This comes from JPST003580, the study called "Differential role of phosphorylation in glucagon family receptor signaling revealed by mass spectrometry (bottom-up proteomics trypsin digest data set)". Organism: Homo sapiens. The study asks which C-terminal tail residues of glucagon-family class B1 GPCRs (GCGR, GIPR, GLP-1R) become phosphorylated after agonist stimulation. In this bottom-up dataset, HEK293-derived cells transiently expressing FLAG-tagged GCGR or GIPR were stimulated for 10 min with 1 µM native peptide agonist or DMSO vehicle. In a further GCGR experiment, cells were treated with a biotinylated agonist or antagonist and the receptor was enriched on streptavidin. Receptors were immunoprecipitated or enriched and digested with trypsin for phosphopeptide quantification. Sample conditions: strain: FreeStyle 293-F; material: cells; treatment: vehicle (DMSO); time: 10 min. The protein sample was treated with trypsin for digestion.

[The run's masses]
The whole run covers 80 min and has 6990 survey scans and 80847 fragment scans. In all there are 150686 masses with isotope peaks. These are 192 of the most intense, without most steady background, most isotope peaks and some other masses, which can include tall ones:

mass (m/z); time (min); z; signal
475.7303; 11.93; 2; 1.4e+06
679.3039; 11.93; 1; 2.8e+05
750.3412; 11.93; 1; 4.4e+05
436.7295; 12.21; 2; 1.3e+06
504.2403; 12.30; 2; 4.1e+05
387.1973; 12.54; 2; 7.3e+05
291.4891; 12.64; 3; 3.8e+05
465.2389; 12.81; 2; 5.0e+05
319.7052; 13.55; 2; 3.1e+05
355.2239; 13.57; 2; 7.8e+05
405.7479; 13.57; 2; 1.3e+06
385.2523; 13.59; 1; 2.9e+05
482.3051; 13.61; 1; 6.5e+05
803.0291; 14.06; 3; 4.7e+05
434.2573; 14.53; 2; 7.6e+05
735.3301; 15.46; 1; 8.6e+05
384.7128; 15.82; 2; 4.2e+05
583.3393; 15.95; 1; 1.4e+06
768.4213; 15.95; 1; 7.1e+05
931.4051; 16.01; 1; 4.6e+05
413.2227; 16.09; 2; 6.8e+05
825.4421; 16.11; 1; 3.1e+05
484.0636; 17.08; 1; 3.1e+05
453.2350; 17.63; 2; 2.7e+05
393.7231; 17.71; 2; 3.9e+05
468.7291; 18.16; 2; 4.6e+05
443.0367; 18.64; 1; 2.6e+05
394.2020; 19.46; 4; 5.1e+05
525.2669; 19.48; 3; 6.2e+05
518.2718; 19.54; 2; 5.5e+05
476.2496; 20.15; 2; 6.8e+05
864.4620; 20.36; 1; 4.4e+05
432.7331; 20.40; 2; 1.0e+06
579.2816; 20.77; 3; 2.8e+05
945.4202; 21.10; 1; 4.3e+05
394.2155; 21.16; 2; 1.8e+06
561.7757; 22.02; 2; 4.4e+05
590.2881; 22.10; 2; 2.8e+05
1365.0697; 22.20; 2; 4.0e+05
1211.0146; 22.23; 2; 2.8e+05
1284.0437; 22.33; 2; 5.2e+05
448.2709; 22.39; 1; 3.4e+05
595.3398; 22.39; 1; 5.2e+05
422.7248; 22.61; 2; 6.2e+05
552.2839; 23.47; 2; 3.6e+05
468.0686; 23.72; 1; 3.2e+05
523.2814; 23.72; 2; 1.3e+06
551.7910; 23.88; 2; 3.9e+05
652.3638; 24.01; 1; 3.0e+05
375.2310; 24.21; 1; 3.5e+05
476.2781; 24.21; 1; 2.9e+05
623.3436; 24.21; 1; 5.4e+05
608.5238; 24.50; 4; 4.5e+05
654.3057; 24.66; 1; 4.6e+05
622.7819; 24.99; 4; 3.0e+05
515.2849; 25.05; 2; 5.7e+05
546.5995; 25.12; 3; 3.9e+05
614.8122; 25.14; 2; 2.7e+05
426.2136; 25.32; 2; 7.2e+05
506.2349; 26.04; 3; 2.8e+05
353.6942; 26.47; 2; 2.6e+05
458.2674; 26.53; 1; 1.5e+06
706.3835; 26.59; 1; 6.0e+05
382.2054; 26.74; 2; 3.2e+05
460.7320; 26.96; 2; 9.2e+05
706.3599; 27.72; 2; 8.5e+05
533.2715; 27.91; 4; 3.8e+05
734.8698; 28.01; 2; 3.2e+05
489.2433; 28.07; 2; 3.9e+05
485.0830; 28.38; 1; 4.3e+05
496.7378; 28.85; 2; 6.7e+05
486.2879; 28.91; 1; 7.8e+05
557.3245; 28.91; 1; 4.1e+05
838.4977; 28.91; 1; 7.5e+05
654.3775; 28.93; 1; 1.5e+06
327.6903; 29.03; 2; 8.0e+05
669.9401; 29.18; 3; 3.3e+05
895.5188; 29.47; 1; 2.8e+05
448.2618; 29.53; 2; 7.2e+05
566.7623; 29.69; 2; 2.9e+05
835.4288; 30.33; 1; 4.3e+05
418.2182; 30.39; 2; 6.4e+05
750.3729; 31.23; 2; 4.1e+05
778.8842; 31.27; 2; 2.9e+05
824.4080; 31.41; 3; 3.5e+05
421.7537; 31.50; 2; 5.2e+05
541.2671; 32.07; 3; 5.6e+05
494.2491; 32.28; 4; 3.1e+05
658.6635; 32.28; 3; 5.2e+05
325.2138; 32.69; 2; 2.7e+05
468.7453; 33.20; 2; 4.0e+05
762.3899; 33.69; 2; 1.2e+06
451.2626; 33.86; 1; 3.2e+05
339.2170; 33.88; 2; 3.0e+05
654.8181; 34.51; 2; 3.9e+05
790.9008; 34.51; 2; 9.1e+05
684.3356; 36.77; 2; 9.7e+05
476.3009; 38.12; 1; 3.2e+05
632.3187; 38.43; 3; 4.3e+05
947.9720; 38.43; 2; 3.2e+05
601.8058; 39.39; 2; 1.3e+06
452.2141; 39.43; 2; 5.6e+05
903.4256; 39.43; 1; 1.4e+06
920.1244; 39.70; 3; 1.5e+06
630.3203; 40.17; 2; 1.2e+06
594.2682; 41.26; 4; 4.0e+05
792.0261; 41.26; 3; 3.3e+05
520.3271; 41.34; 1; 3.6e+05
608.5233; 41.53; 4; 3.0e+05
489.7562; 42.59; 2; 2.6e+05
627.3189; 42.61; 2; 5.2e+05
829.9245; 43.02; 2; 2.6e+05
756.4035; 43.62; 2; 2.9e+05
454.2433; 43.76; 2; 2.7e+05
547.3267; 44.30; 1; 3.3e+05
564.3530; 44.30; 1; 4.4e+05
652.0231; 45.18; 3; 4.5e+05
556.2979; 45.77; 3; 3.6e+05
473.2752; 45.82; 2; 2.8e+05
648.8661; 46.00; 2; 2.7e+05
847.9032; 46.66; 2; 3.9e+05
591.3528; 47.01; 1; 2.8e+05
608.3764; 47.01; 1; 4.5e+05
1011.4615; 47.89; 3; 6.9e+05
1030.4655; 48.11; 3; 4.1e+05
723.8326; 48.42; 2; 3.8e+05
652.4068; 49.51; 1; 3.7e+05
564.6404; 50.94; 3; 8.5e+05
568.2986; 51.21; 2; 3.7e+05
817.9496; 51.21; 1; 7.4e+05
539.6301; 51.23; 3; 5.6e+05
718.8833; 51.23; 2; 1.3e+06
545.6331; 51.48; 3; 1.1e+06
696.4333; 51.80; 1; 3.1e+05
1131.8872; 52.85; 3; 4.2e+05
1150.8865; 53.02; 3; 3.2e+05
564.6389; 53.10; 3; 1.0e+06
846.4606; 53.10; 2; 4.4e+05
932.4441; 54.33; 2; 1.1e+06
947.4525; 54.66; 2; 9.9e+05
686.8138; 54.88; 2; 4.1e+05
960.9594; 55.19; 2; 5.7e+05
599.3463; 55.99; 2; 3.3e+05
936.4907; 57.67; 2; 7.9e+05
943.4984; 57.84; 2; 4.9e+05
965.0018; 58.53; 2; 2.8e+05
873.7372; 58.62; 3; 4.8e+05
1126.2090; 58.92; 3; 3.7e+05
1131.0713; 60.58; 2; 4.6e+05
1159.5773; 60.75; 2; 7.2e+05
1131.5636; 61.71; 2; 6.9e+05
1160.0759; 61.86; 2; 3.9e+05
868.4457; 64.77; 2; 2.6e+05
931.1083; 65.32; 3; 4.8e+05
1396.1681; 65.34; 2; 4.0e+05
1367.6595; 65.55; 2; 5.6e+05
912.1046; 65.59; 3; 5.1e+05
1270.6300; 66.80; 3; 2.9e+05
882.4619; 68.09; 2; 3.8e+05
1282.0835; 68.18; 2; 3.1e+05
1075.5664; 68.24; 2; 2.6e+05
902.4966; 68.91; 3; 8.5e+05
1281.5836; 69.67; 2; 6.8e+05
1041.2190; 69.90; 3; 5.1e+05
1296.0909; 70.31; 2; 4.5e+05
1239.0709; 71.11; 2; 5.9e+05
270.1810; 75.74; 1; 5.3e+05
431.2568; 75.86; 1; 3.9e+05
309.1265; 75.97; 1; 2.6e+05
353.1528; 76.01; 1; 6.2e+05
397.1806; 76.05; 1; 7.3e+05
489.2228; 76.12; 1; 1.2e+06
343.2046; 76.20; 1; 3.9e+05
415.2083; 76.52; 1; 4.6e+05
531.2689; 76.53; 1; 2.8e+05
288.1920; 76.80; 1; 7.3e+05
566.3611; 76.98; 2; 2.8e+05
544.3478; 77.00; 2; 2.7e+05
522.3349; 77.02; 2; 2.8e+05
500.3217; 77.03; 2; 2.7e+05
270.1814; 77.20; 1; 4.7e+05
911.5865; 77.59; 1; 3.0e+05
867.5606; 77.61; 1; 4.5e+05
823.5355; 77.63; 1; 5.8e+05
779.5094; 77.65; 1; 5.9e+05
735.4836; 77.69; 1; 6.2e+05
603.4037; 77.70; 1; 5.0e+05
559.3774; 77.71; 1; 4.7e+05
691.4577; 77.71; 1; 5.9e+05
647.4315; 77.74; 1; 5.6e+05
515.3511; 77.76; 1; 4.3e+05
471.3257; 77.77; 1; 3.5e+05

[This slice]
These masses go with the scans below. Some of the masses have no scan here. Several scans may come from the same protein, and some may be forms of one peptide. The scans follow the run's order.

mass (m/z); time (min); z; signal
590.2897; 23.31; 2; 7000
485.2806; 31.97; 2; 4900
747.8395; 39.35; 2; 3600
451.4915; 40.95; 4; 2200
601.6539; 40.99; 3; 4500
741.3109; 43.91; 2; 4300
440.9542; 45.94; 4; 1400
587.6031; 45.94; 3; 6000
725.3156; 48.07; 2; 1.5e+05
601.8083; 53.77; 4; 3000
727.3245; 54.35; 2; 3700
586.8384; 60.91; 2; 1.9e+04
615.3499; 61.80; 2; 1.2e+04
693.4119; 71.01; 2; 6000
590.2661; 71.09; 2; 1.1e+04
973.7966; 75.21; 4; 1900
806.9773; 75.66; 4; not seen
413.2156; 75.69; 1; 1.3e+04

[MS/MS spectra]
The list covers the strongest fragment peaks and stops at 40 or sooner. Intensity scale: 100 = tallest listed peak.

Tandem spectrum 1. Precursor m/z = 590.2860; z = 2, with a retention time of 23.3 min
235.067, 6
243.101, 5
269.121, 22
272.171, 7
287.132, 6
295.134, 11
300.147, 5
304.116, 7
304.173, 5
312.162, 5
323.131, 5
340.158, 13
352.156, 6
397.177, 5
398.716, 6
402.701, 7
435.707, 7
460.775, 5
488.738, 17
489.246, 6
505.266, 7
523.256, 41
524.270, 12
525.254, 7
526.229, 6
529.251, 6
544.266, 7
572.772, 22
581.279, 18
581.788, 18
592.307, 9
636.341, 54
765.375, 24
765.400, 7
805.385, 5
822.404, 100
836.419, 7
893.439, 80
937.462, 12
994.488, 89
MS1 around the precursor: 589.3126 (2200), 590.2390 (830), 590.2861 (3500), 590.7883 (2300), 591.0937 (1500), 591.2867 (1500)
Annotated peaks: no assignments
Proposed sequence: none found

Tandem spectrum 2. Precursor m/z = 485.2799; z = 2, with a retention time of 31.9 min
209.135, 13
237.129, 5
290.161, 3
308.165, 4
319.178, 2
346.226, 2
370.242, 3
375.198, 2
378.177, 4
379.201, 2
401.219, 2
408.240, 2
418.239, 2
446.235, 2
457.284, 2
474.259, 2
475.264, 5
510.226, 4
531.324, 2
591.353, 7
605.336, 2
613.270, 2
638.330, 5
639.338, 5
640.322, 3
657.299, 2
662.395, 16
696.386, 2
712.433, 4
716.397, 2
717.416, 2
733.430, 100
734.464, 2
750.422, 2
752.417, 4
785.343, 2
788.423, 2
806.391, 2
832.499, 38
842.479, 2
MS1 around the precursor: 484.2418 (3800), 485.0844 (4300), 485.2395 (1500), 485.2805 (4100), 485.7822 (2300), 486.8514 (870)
Annotated peaks:
y5 591.353
y6 662.395
y7 733.430
y8 832.499
y3-NH3 370.242
y7-NH3 716.397
y8-NH3(2+) 408.240
b3-H2O 290.161
Proposed sequence: HVAAGFVLR
Probability correct: 0.99
Source protein: Gastric inhibitory polypeptide receptor (GIPR, P48546)

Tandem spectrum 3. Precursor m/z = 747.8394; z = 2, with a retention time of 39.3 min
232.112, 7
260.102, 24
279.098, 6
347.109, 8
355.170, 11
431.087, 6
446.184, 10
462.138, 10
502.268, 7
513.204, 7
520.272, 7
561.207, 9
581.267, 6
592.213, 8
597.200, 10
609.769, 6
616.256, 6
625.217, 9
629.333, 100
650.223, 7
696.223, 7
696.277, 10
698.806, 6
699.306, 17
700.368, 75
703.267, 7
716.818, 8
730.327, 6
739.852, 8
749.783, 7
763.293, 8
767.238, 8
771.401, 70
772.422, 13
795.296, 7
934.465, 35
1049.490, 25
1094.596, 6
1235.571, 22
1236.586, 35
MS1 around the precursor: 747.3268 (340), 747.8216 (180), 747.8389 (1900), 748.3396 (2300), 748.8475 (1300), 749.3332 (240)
Annotated peaks:
y6 629.333
y7 700.368
y8 771.401
y9 934.465
y10 1049.490
y11 1235.571
b2 260.102
b3 446.184
b4 561.207
b6 795.296
y11-NH3(2+) 609.769
a2 232.112
int. C(+57.02)WD 462.138
Proposed sequence: VC(+57.02)WDYAAPNATAR
Probability correct: 0.99
Source protein: Gastric inhibitory polypeptide receptor (GIPR, P48546)

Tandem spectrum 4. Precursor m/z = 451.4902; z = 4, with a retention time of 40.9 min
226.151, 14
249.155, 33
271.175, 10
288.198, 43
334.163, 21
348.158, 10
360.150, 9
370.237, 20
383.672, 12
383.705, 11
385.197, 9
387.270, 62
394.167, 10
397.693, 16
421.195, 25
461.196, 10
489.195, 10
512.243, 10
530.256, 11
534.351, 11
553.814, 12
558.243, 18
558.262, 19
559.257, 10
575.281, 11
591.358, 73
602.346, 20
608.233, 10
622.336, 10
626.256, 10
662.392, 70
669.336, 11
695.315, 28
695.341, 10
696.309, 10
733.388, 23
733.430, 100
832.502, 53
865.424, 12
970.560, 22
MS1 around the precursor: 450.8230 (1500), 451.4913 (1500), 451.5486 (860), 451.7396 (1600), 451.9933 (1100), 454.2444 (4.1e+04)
Against scan 2, the neutral mass is about 833.39 Da heavier. Shared peaks include that scan's y5, y6, y7 and y8.
Annotated peaks:
y2 288.198
y3 387.270
y5 591.358
y6 662.392
y7 733.430
y8 832.502
y10(2+) 553.814
y11(2+) 622.336
y2-NH3 271.175
y3-NH3 370.237
a2 249.155
int. PWH 421.195
int. PWHHH 695.315
Proposed sequence: YLPWHHHVAAGFVLR
Probability correct: 0.99
Source protein: Gastric inhibitory polypeptide receptor (GIPR, P48546)

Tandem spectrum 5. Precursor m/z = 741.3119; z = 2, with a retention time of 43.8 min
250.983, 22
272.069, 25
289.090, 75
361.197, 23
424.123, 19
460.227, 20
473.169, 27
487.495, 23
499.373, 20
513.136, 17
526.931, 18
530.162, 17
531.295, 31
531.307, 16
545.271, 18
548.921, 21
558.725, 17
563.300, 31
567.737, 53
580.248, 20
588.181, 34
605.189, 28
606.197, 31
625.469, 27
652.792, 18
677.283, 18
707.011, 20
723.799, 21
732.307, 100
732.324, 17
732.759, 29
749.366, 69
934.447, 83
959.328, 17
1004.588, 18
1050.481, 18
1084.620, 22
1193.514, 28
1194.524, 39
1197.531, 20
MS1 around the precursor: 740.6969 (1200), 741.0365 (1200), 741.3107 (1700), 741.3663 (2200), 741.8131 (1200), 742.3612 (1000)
Annotated peaks:
y2 361.197
y4 531.307
y5 749.366
y7 934.447
y10 1193.514
y11(2+) 677.283
b2 289.090
b6 605.189
b2-NH3 272.069
b5-H2O 530.162
precursor-H2O(2+) 732.307
y10 iso1 1194.524
Proposed sequence: QC(+57.02)GSDGQW(+31.99)GLWR
Probability correct: 0.80
Alternatives: QC(+57.02)GSDGQWGLW(+31.99)R (prob. 0.10); anything else (prob. 0.10)
Source protein: Gastric inhibitory polypeptide receptor (GIPR, P48546)

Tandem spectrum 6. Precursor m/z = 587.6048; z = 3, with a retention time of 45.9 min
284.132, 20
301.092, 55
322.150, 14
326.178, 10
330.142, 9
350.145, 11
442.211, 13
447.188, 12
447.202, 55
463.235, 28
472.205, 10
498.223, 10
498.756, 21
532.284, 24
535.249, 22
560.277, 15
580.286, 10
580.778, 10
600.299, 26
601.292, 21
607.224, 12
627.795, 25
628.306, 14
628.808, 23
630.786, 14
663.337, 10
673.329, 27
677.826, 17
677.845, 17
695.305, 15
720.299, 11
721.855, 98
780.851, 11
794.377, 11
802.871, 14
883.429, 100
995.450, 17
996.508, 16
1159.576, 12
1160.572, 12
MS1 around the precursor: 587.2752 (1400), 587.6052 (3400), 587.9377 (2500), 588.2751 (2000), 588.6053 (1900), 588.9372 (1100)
Annotated peaks:
y3 326.178
y4 463.235
y5 600.299
y7 883.429
y7(2+) 442.211
y8 996.508
y8(2+) 498.756
y9 1159.576
y9(2+) 580.286
y10(2+) 673.329
y11(2+) 721.855
b3-H2O 301.092
int. WY-CO 322.150
int. WY 350.145
int. PWY 447.202
int. C(+57.02)PWY 607.224
int. PWHHHV 794.377
y9 iso1 1160.572
Proposed sequence: ASC(+57.02)PWYLPWHHHVA
Probability correct: 0.99
Source protein: Gastric inhibitory polypeptide receptor (GIPR, P48546)

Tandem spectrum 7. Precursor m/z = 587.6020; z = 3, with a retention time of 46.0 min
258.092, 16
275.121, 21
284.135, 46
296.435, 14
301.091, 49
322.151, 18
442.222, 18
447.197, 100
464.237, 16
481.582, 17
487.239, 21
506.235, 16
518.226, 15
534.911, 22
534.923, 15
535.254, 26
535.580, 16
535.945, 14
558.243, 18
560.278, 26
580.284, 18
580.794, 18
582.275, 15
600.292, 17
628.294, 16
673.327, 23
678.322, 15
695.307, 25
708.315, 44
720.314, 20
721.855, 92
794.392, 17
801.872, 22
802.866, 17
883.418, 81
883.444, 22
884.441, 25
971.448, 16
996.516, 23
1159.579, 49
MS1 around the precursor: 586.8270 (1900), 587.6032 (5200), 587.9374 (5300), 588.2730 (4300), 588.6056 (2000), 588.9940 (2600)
Same precursor as scan 6 and at about the same time. Recurring here: that scan's y5, y7, y7(2+), y8, y9, y9(2+), y10(2+) and y11(2+).
Annotated peaks:
y5 600.292
y7 883.444
y7(2+) 442.222
y8 996.516
y9 1159.579
y9(2+) 580.284
y10(2+) 673.327
y11(2+) 721.855
y12(2+) 801.872
b3-H2O 301.091
Proposed sequence: ASC(+57.02)PWYLPWHHHVA
Probability correct: 0.99
Source protein: Gastric inhibitory polypeptide receptor (GIPR, P48546)

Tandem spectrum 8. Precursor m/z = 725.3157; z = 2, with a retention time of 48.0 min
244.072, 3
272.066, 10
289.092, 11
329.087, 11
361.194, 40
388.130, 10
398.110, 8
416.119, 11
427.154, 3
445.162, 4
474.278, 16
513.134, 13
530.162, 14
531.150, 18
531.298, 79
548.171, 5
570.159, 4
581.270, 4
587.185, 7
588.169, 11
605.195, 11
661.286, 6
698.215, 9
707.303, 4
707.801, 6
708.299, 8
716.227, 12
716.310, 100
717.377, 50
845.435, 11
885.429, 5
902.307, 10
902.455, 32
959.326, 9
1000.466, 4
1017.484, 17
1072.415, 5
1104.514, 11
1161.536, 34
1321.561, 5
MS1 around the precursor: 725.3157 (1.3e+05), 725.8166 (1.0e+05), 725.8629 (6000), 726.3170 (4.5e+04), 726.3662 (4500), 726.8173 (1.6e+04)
Annotated peaks:
y2 361.194
y3 474.278
y4 531.298
y5 717.377
y6 845.435
y7 902.455
y8 1017.484
y9 1104.514
y10 1161.536
y10(2+) 581.270
y11 1321.561
y11(2+) 661.286
b2 289.092
b5 548.171
b6 605.195
y7-NH3 885.429
b2-NH3 272.066
b3-NH3 329.087
b4-NH3 416.119
b5-H2O 530.162
b5-NH3 531.150
b6-H2O 587.185
b6-NH3 588.169
b7-NH3 716.227
b8-NH3 902.307
b9-NH3 959.326
b10-NH3 1072.415
precursor-H2O(2+) 716.310
Proposed sequence: QC(+57.02)GSDGQWGLWR
Probability correct: 0.99
Source protein: Gastric inhibitory polypeptide receptor (GIPR, P48546)

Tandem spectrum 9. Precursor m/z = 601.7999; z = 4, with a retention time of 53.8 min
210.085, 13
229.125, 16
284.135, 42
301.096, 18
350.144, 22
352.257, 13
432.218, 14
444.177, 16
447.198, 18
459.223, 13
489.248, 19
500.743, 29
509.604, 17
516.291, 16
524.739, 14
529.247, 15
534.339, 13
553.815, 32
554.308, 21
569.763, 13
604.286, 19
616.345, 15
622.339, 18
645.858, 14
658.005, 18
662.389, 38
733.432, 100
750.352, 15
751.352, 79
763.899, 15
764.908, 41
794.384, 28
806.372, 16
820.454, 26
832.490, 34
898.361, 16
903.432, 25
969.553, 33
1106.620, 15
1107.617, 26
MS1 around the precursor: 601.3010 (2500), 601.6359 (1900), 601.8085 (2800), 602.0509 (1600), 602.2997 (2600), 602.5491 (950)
Relative to scan 4, the neutral mass is about 601.24 Da heavier. Shared peaks include that scan's y6, y7, y8, y10(2+) and y11(2+).
Annotated peaks:
y4 534.339
y6 662.389
y7 733.432
y8 832.490
y9 969.553
y10 1106.620
y10(2+) 553.815
y11(2+) 622.339
y13(2+) 763.899
y13(3+) 509.604
y14(2+) 820.454
b3-H2O 301.096
int. PWY 447.198
int. PWHHHV 794.384
Proposed sequence: ASC(+57.02)PWYLPWHHHVAAGFVLR
Probability correct: 0.90
Source protein: Gastric inhibitory polypeptide receptor (GIPR, P48546)

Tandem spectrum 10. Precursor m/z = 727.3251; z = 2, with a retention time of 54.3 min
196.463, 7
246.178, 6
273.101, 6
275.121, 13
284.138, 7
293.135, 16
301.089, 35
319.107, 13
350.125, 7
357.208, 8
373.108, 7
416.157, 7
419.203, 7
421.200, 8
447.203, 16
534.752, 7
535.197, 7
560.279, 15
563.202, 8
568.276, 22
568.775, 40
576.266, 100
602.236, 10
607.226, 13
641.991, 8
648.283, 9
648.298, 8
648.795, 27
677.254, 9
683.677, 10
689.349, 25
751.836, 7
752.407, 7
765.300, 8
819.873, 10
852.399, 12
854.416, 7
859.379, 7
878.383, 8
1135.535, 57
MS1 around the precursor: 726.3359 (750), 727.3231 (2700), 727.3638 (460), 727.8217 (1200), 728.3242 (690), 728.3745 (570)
Compared with scan 7, this peptide measures about 307.15 Da lighter. Shifted by that mass, divided by the ion's charge: scan 7's y5 to 293.135 (y2 here), y11(2+) to 568.276 (y8(2+) here), y12(2+) to 648.298 (y9(2+) here).
Annotated peaks:
y2 293.135
y4 576.266
y5 689.349
y8 1135.535
y8(2+) 568.276
y9(2+) 648.298
b3 319.107
b4 416.157
b5 602.236
b6 765.300
b7 878.383
int. PW 284.138
int. PWH 421.200
int. PWY 447.203
int. C(+57.02)PWY 607.226
Proposed sequence: ASC(+57.02)PWYLPWHH
Probability correct: 0.99
Source protein: Gastric inhibitory polypeptide receptor (GIPR, P48546)

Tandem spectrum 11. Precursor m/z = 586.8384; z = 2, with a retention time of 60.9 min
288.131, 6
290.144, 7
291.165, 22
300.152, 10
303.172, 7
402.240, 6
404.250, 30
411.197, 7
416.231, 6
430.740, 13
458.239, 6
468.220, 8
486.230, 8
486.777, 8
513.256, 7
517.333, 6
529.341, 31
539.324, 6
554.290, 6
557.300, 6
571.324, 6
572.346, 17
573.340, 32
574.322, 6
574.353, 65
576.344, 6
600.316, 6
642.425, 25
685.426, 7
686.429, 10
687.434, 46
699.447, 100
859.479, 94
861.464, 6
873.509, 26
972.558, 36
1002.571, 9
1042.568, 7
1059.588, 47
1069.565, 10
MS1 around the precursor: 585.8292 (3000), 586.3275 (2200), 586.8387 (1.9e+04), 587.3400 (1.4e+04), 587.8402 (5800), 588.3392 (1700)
Annotated peaks:
y2 303.172
y4 529.341
y5 642.425
y6 699.447
y7 859.479
y8 972.558
y8(2+) 486.777
y9 1059.588
y9-NH3 1042.568
Proposed sequence: LSLC(+57.02)GLLLQR
Probability correct: 0.99
Source protein: Gastric inhibitory polypeptide receptor (GIPR, P48546)

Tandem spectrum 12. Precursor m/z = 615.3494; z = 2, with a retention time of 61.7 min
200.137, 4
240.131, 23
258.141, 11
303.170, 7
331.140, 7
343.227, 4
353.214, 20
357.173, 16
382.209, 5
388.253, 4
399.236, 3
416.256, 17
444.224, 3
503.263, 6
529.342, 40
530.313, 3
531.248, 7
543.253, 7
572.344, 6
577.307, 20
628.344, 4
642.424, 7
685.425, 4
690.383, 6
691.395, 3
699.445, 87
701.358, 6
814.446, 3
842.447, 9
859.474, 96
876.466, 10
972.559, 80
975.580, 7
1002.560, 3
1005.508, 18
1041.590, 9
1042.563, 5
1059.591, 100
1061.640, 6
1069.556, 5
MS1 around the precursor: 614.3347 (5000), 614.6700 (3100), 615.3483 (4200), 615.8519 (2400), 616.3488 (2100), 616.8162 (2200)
Compared with scan 11, this peptide measures about 57.02 Da heavier. Shared peaks include scan 11's y2, y4, y5, y6, y7, y8 and y9.
Annotated peaks:
y2 303.170
y3 416.256
y4 529.342
y5 642.424
y6 699.445
y7 859.474
y8 972.559
y9 1059.591
b2 258.141
b4 531.248
b6 701.358
b7 814.446
y3-NH3 399.236
y7-NH3 842.447
y9-H2O 1041.590
y9-NH3 1042.563
b2-H2O 240.131
b3-H2O 353.214
a3 343.227
a4 503.263
int. LC(+57.02)G 331.140
int. LC(+57.02)GL 444.224
Proposed sequence: (+57.02)-LSLC(+57.02)GLLLQR
Probability correct: 0.85
Alternatives: anything else (prob. 0.15)
Source protein: Gastric inhibitory polypeptide receptor (GIPR, P48546)

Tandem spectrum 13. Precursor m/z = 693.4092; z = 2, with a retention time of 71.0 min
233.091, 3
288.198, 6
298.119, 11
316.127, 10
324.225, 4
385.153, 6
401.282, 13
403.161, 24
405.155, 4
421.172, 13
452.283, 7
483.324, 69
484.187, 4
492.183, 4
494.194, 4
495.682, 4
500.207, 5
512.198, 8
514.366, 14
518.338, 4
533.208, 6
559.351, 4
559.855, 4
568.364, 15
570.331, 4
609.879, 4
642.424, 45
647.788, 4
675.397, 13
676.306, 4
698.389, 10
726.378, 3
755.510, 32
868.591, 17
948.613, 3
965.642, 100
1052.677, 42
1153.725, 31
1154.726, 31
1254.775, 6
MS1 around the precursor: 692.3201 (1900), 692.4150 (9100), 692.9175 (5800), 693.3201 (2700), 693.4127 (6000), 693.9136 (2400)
Annotated peaks:
y2 288.198
y3 401.282
y4 514.366
y5 642.424
y6 755.510
y7 868.591
y8 965.642
y8(2+) 483.324
y9 1052.677
y10 1153.725
y11 1254.775
b2 233.091
b4 421.172
y8-NH3 948.613
y9-NH3(2+) 518.338
y10-H2O(2+) 568.364
b3-H2O 316.127
b4-H2O 403.161
b5-H2O 500.207
b7-H2O 726.378
int. PIL 324.225
int. PILQ 452.283
y10 iso1 1154.726
Proposed sequence: MTTSPILQLLLR
Probability correct: 0.99
Source protein: Gastric inhibitory polypeptide receptor (GIPR, P48546)

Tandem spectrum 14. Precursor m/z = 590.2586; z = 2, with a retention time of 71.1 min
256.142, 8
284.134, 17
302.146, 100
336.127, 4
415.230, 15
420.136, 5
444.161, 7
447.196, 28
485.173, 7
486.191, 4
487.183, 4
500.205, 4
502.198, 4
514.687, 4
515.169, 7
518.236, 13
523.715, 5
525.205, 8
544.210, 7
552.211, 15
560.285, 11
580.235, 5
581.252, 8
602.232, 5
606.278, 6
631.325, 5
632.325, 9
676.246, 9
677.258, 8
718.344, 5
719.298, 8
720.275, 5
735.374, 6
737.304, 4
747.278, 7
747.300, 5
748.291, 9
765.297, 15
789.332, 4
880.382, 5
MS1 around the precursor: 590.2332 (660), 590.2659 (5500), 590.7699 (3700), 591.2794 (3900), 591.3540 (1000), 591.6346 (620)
Annotated peaks:
y2 302.146
y3 415.230
b5 602.232
b6 765.297
y4-H2O 560.285
b6-H2O 747.300
a6 737.304
precursor-H2O(2+) 581.252
Proposed sequence: ASC(+57.02)PWYLPW
Probability correct: 0.45
Alternatives: anything else (prob. 0.55)
Source protein: Gastric inhibitory polypeptide receptor (GIPR, P48546), if the peptide is right

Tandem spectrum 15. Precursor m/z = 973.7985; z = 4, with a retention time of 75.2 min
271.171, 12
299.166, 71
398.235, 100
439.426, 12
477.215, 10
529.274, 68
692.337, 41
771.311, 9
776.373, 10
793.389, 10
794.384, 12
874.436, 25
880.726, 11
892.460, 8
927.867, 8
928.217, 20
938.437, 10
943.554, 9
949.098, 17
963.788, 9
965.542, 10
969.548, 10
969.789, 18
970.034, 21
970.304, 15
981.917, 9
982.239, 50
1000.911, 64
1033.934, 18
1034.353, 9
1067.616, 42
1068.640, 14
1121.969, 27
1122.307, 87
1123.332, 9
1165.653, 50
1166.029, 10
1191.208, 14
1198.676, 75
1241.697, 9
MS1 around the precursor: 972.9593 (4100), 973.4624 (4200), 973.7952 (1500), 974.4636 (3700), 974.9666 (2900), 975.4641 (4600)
Annotated peaks:
y26(3+) 1000.911
y27(3+) 1033.934
y28(3+) 1067.616
y29(3+) 1121.969
y30(3+) 1165.653
y31(3+) 1198.676
b2 299.166
b3 398.235
b4 529.274
b5 692.337
b6 793.389
b7 892.460
b7-H2O 874.436
a2 271.171
precursor-NH3(4+) 969.548
y29(3+) iso1 1122.307
Proposed sequence: (+57.02)-LQVMYTVGYSLSLATLLLALLILSLFRRLHC(+57.02)TR
Probability correct: 0.40
Alternatives: anything else (prob. 0.60)
Source protein: Gastric inhibitory polypeptide receptor (GIPR, P48546), if the peptide is right

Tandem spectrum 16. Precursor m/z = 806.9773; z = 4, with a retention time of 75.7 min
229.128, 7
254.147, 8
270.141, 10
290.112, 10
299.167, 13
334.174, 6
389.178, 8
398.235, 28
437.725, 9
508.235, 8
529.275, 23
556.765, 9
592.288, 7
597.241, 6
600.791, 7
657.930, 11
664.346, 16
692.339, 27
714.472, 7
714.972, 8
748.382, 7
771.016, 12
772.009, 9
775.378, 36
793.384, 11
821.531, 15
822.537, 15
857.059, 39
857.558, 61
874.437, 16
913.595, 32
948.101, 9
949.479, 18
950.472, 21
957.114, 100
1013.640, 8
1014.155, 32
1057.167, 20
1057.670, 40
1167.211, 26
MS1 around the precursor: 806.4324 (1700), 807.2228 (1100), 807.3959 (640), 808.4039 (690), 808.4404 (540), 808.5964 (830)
Annotated peaks:
y11(2+) 657.930
y12(2+) 714.472
y13(2+) 771.016
y14(2+) 821.531
y15(2+) 857.059
y16(2+) 913.595
y17(2+) 957.114
y18(2+) 1013.640
y19(2+) 1057.167
y21(2+) 1167.211
b2 299.167
b3 398.235
b4 529.275
b5 692.339
b6 793.384
b8 949.479
y17-H2O(2+) 948.101
b6-H2O 775.378
b7-H2O 874.437
a5 664.346
y12(2+) iso1 714.972
y15(2+) iso1 857.558
y19(2+) iso1 1057.670
Proposed sequence: (+57.02)-LQVMYTVGYSLSLATLLLALLILSLFRR
Probability correct: 0.75
Alternatives: anything else (prob. 0.25)
Source protein: Gastric inhibitory polypeptide receptor (GIPR, P48546), if the peptide is right

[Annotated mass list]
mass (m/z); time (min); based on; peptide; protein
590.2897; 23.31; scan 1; unknown; -
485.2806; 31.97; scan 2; HVAAGFVLR; GIPR
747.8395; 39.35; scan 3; VC(+57.02)WDYAAPNATAR; GIPR
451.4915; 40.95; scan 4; YLPWHHHVAAGFVLR; GIPR
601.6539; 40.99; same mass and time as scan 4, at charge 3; YLPWHHHVAAGFVLR; GIPR
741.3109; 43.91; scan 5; QC(+57.02)GSDGQW(+31.99)GLWR (site uncertain); GIPR
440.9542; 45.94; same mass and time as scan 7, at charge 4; ASC(+57.02)PWYLPWHHHVA; GIPR
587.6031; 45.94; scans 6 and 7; ASC(+57.02)PWYLPWHHHVA; GIPR
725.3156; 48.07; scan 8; QC(+57.02)GSDGQWGLWR; GIPR
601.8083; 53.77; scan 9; ASC(+57.02)PWYLPWHHHVAAGFVLR; GIPR
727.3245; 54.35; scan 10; ASC(+57.02)PWYLPWHH; GIPR
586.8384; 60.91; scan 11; LSLC(+57.02)GLLLQR; GIPR
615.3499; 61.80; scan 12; (+57.02)-LSLC(+57.02)GLLLQR; GIPR
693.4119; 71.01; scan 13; MTTSPILQLLLR; GIPR
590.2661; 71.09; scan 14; ASC(+57.02)PWYLPW (only a guess); GIPR, if the peptide is right
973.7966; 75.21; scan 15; (+57.02)-LQVMYTVGYSLSLATLLLALLILSLFRRLHC(+57.02)TR (only a guess); GIPR, if the peptide is right
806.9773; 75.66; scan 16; (+57.02)-LQVMYTVGYSLSLATLLLALLILSLFRR (uncertain); GIPR, if the peptide is right
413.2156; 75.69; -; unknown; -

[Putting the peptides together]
- Scans 2, 3, 4, 5, 6, 7, 8, 9, 10, 11, 12 and 13: 9 peptides of Gastric inhibitory polypeptide receptor (GIPR, P48546). These scans cover residues 1-22 and 69-113 of its 466 residues. Scans 14, 15 and 16 may belong here too.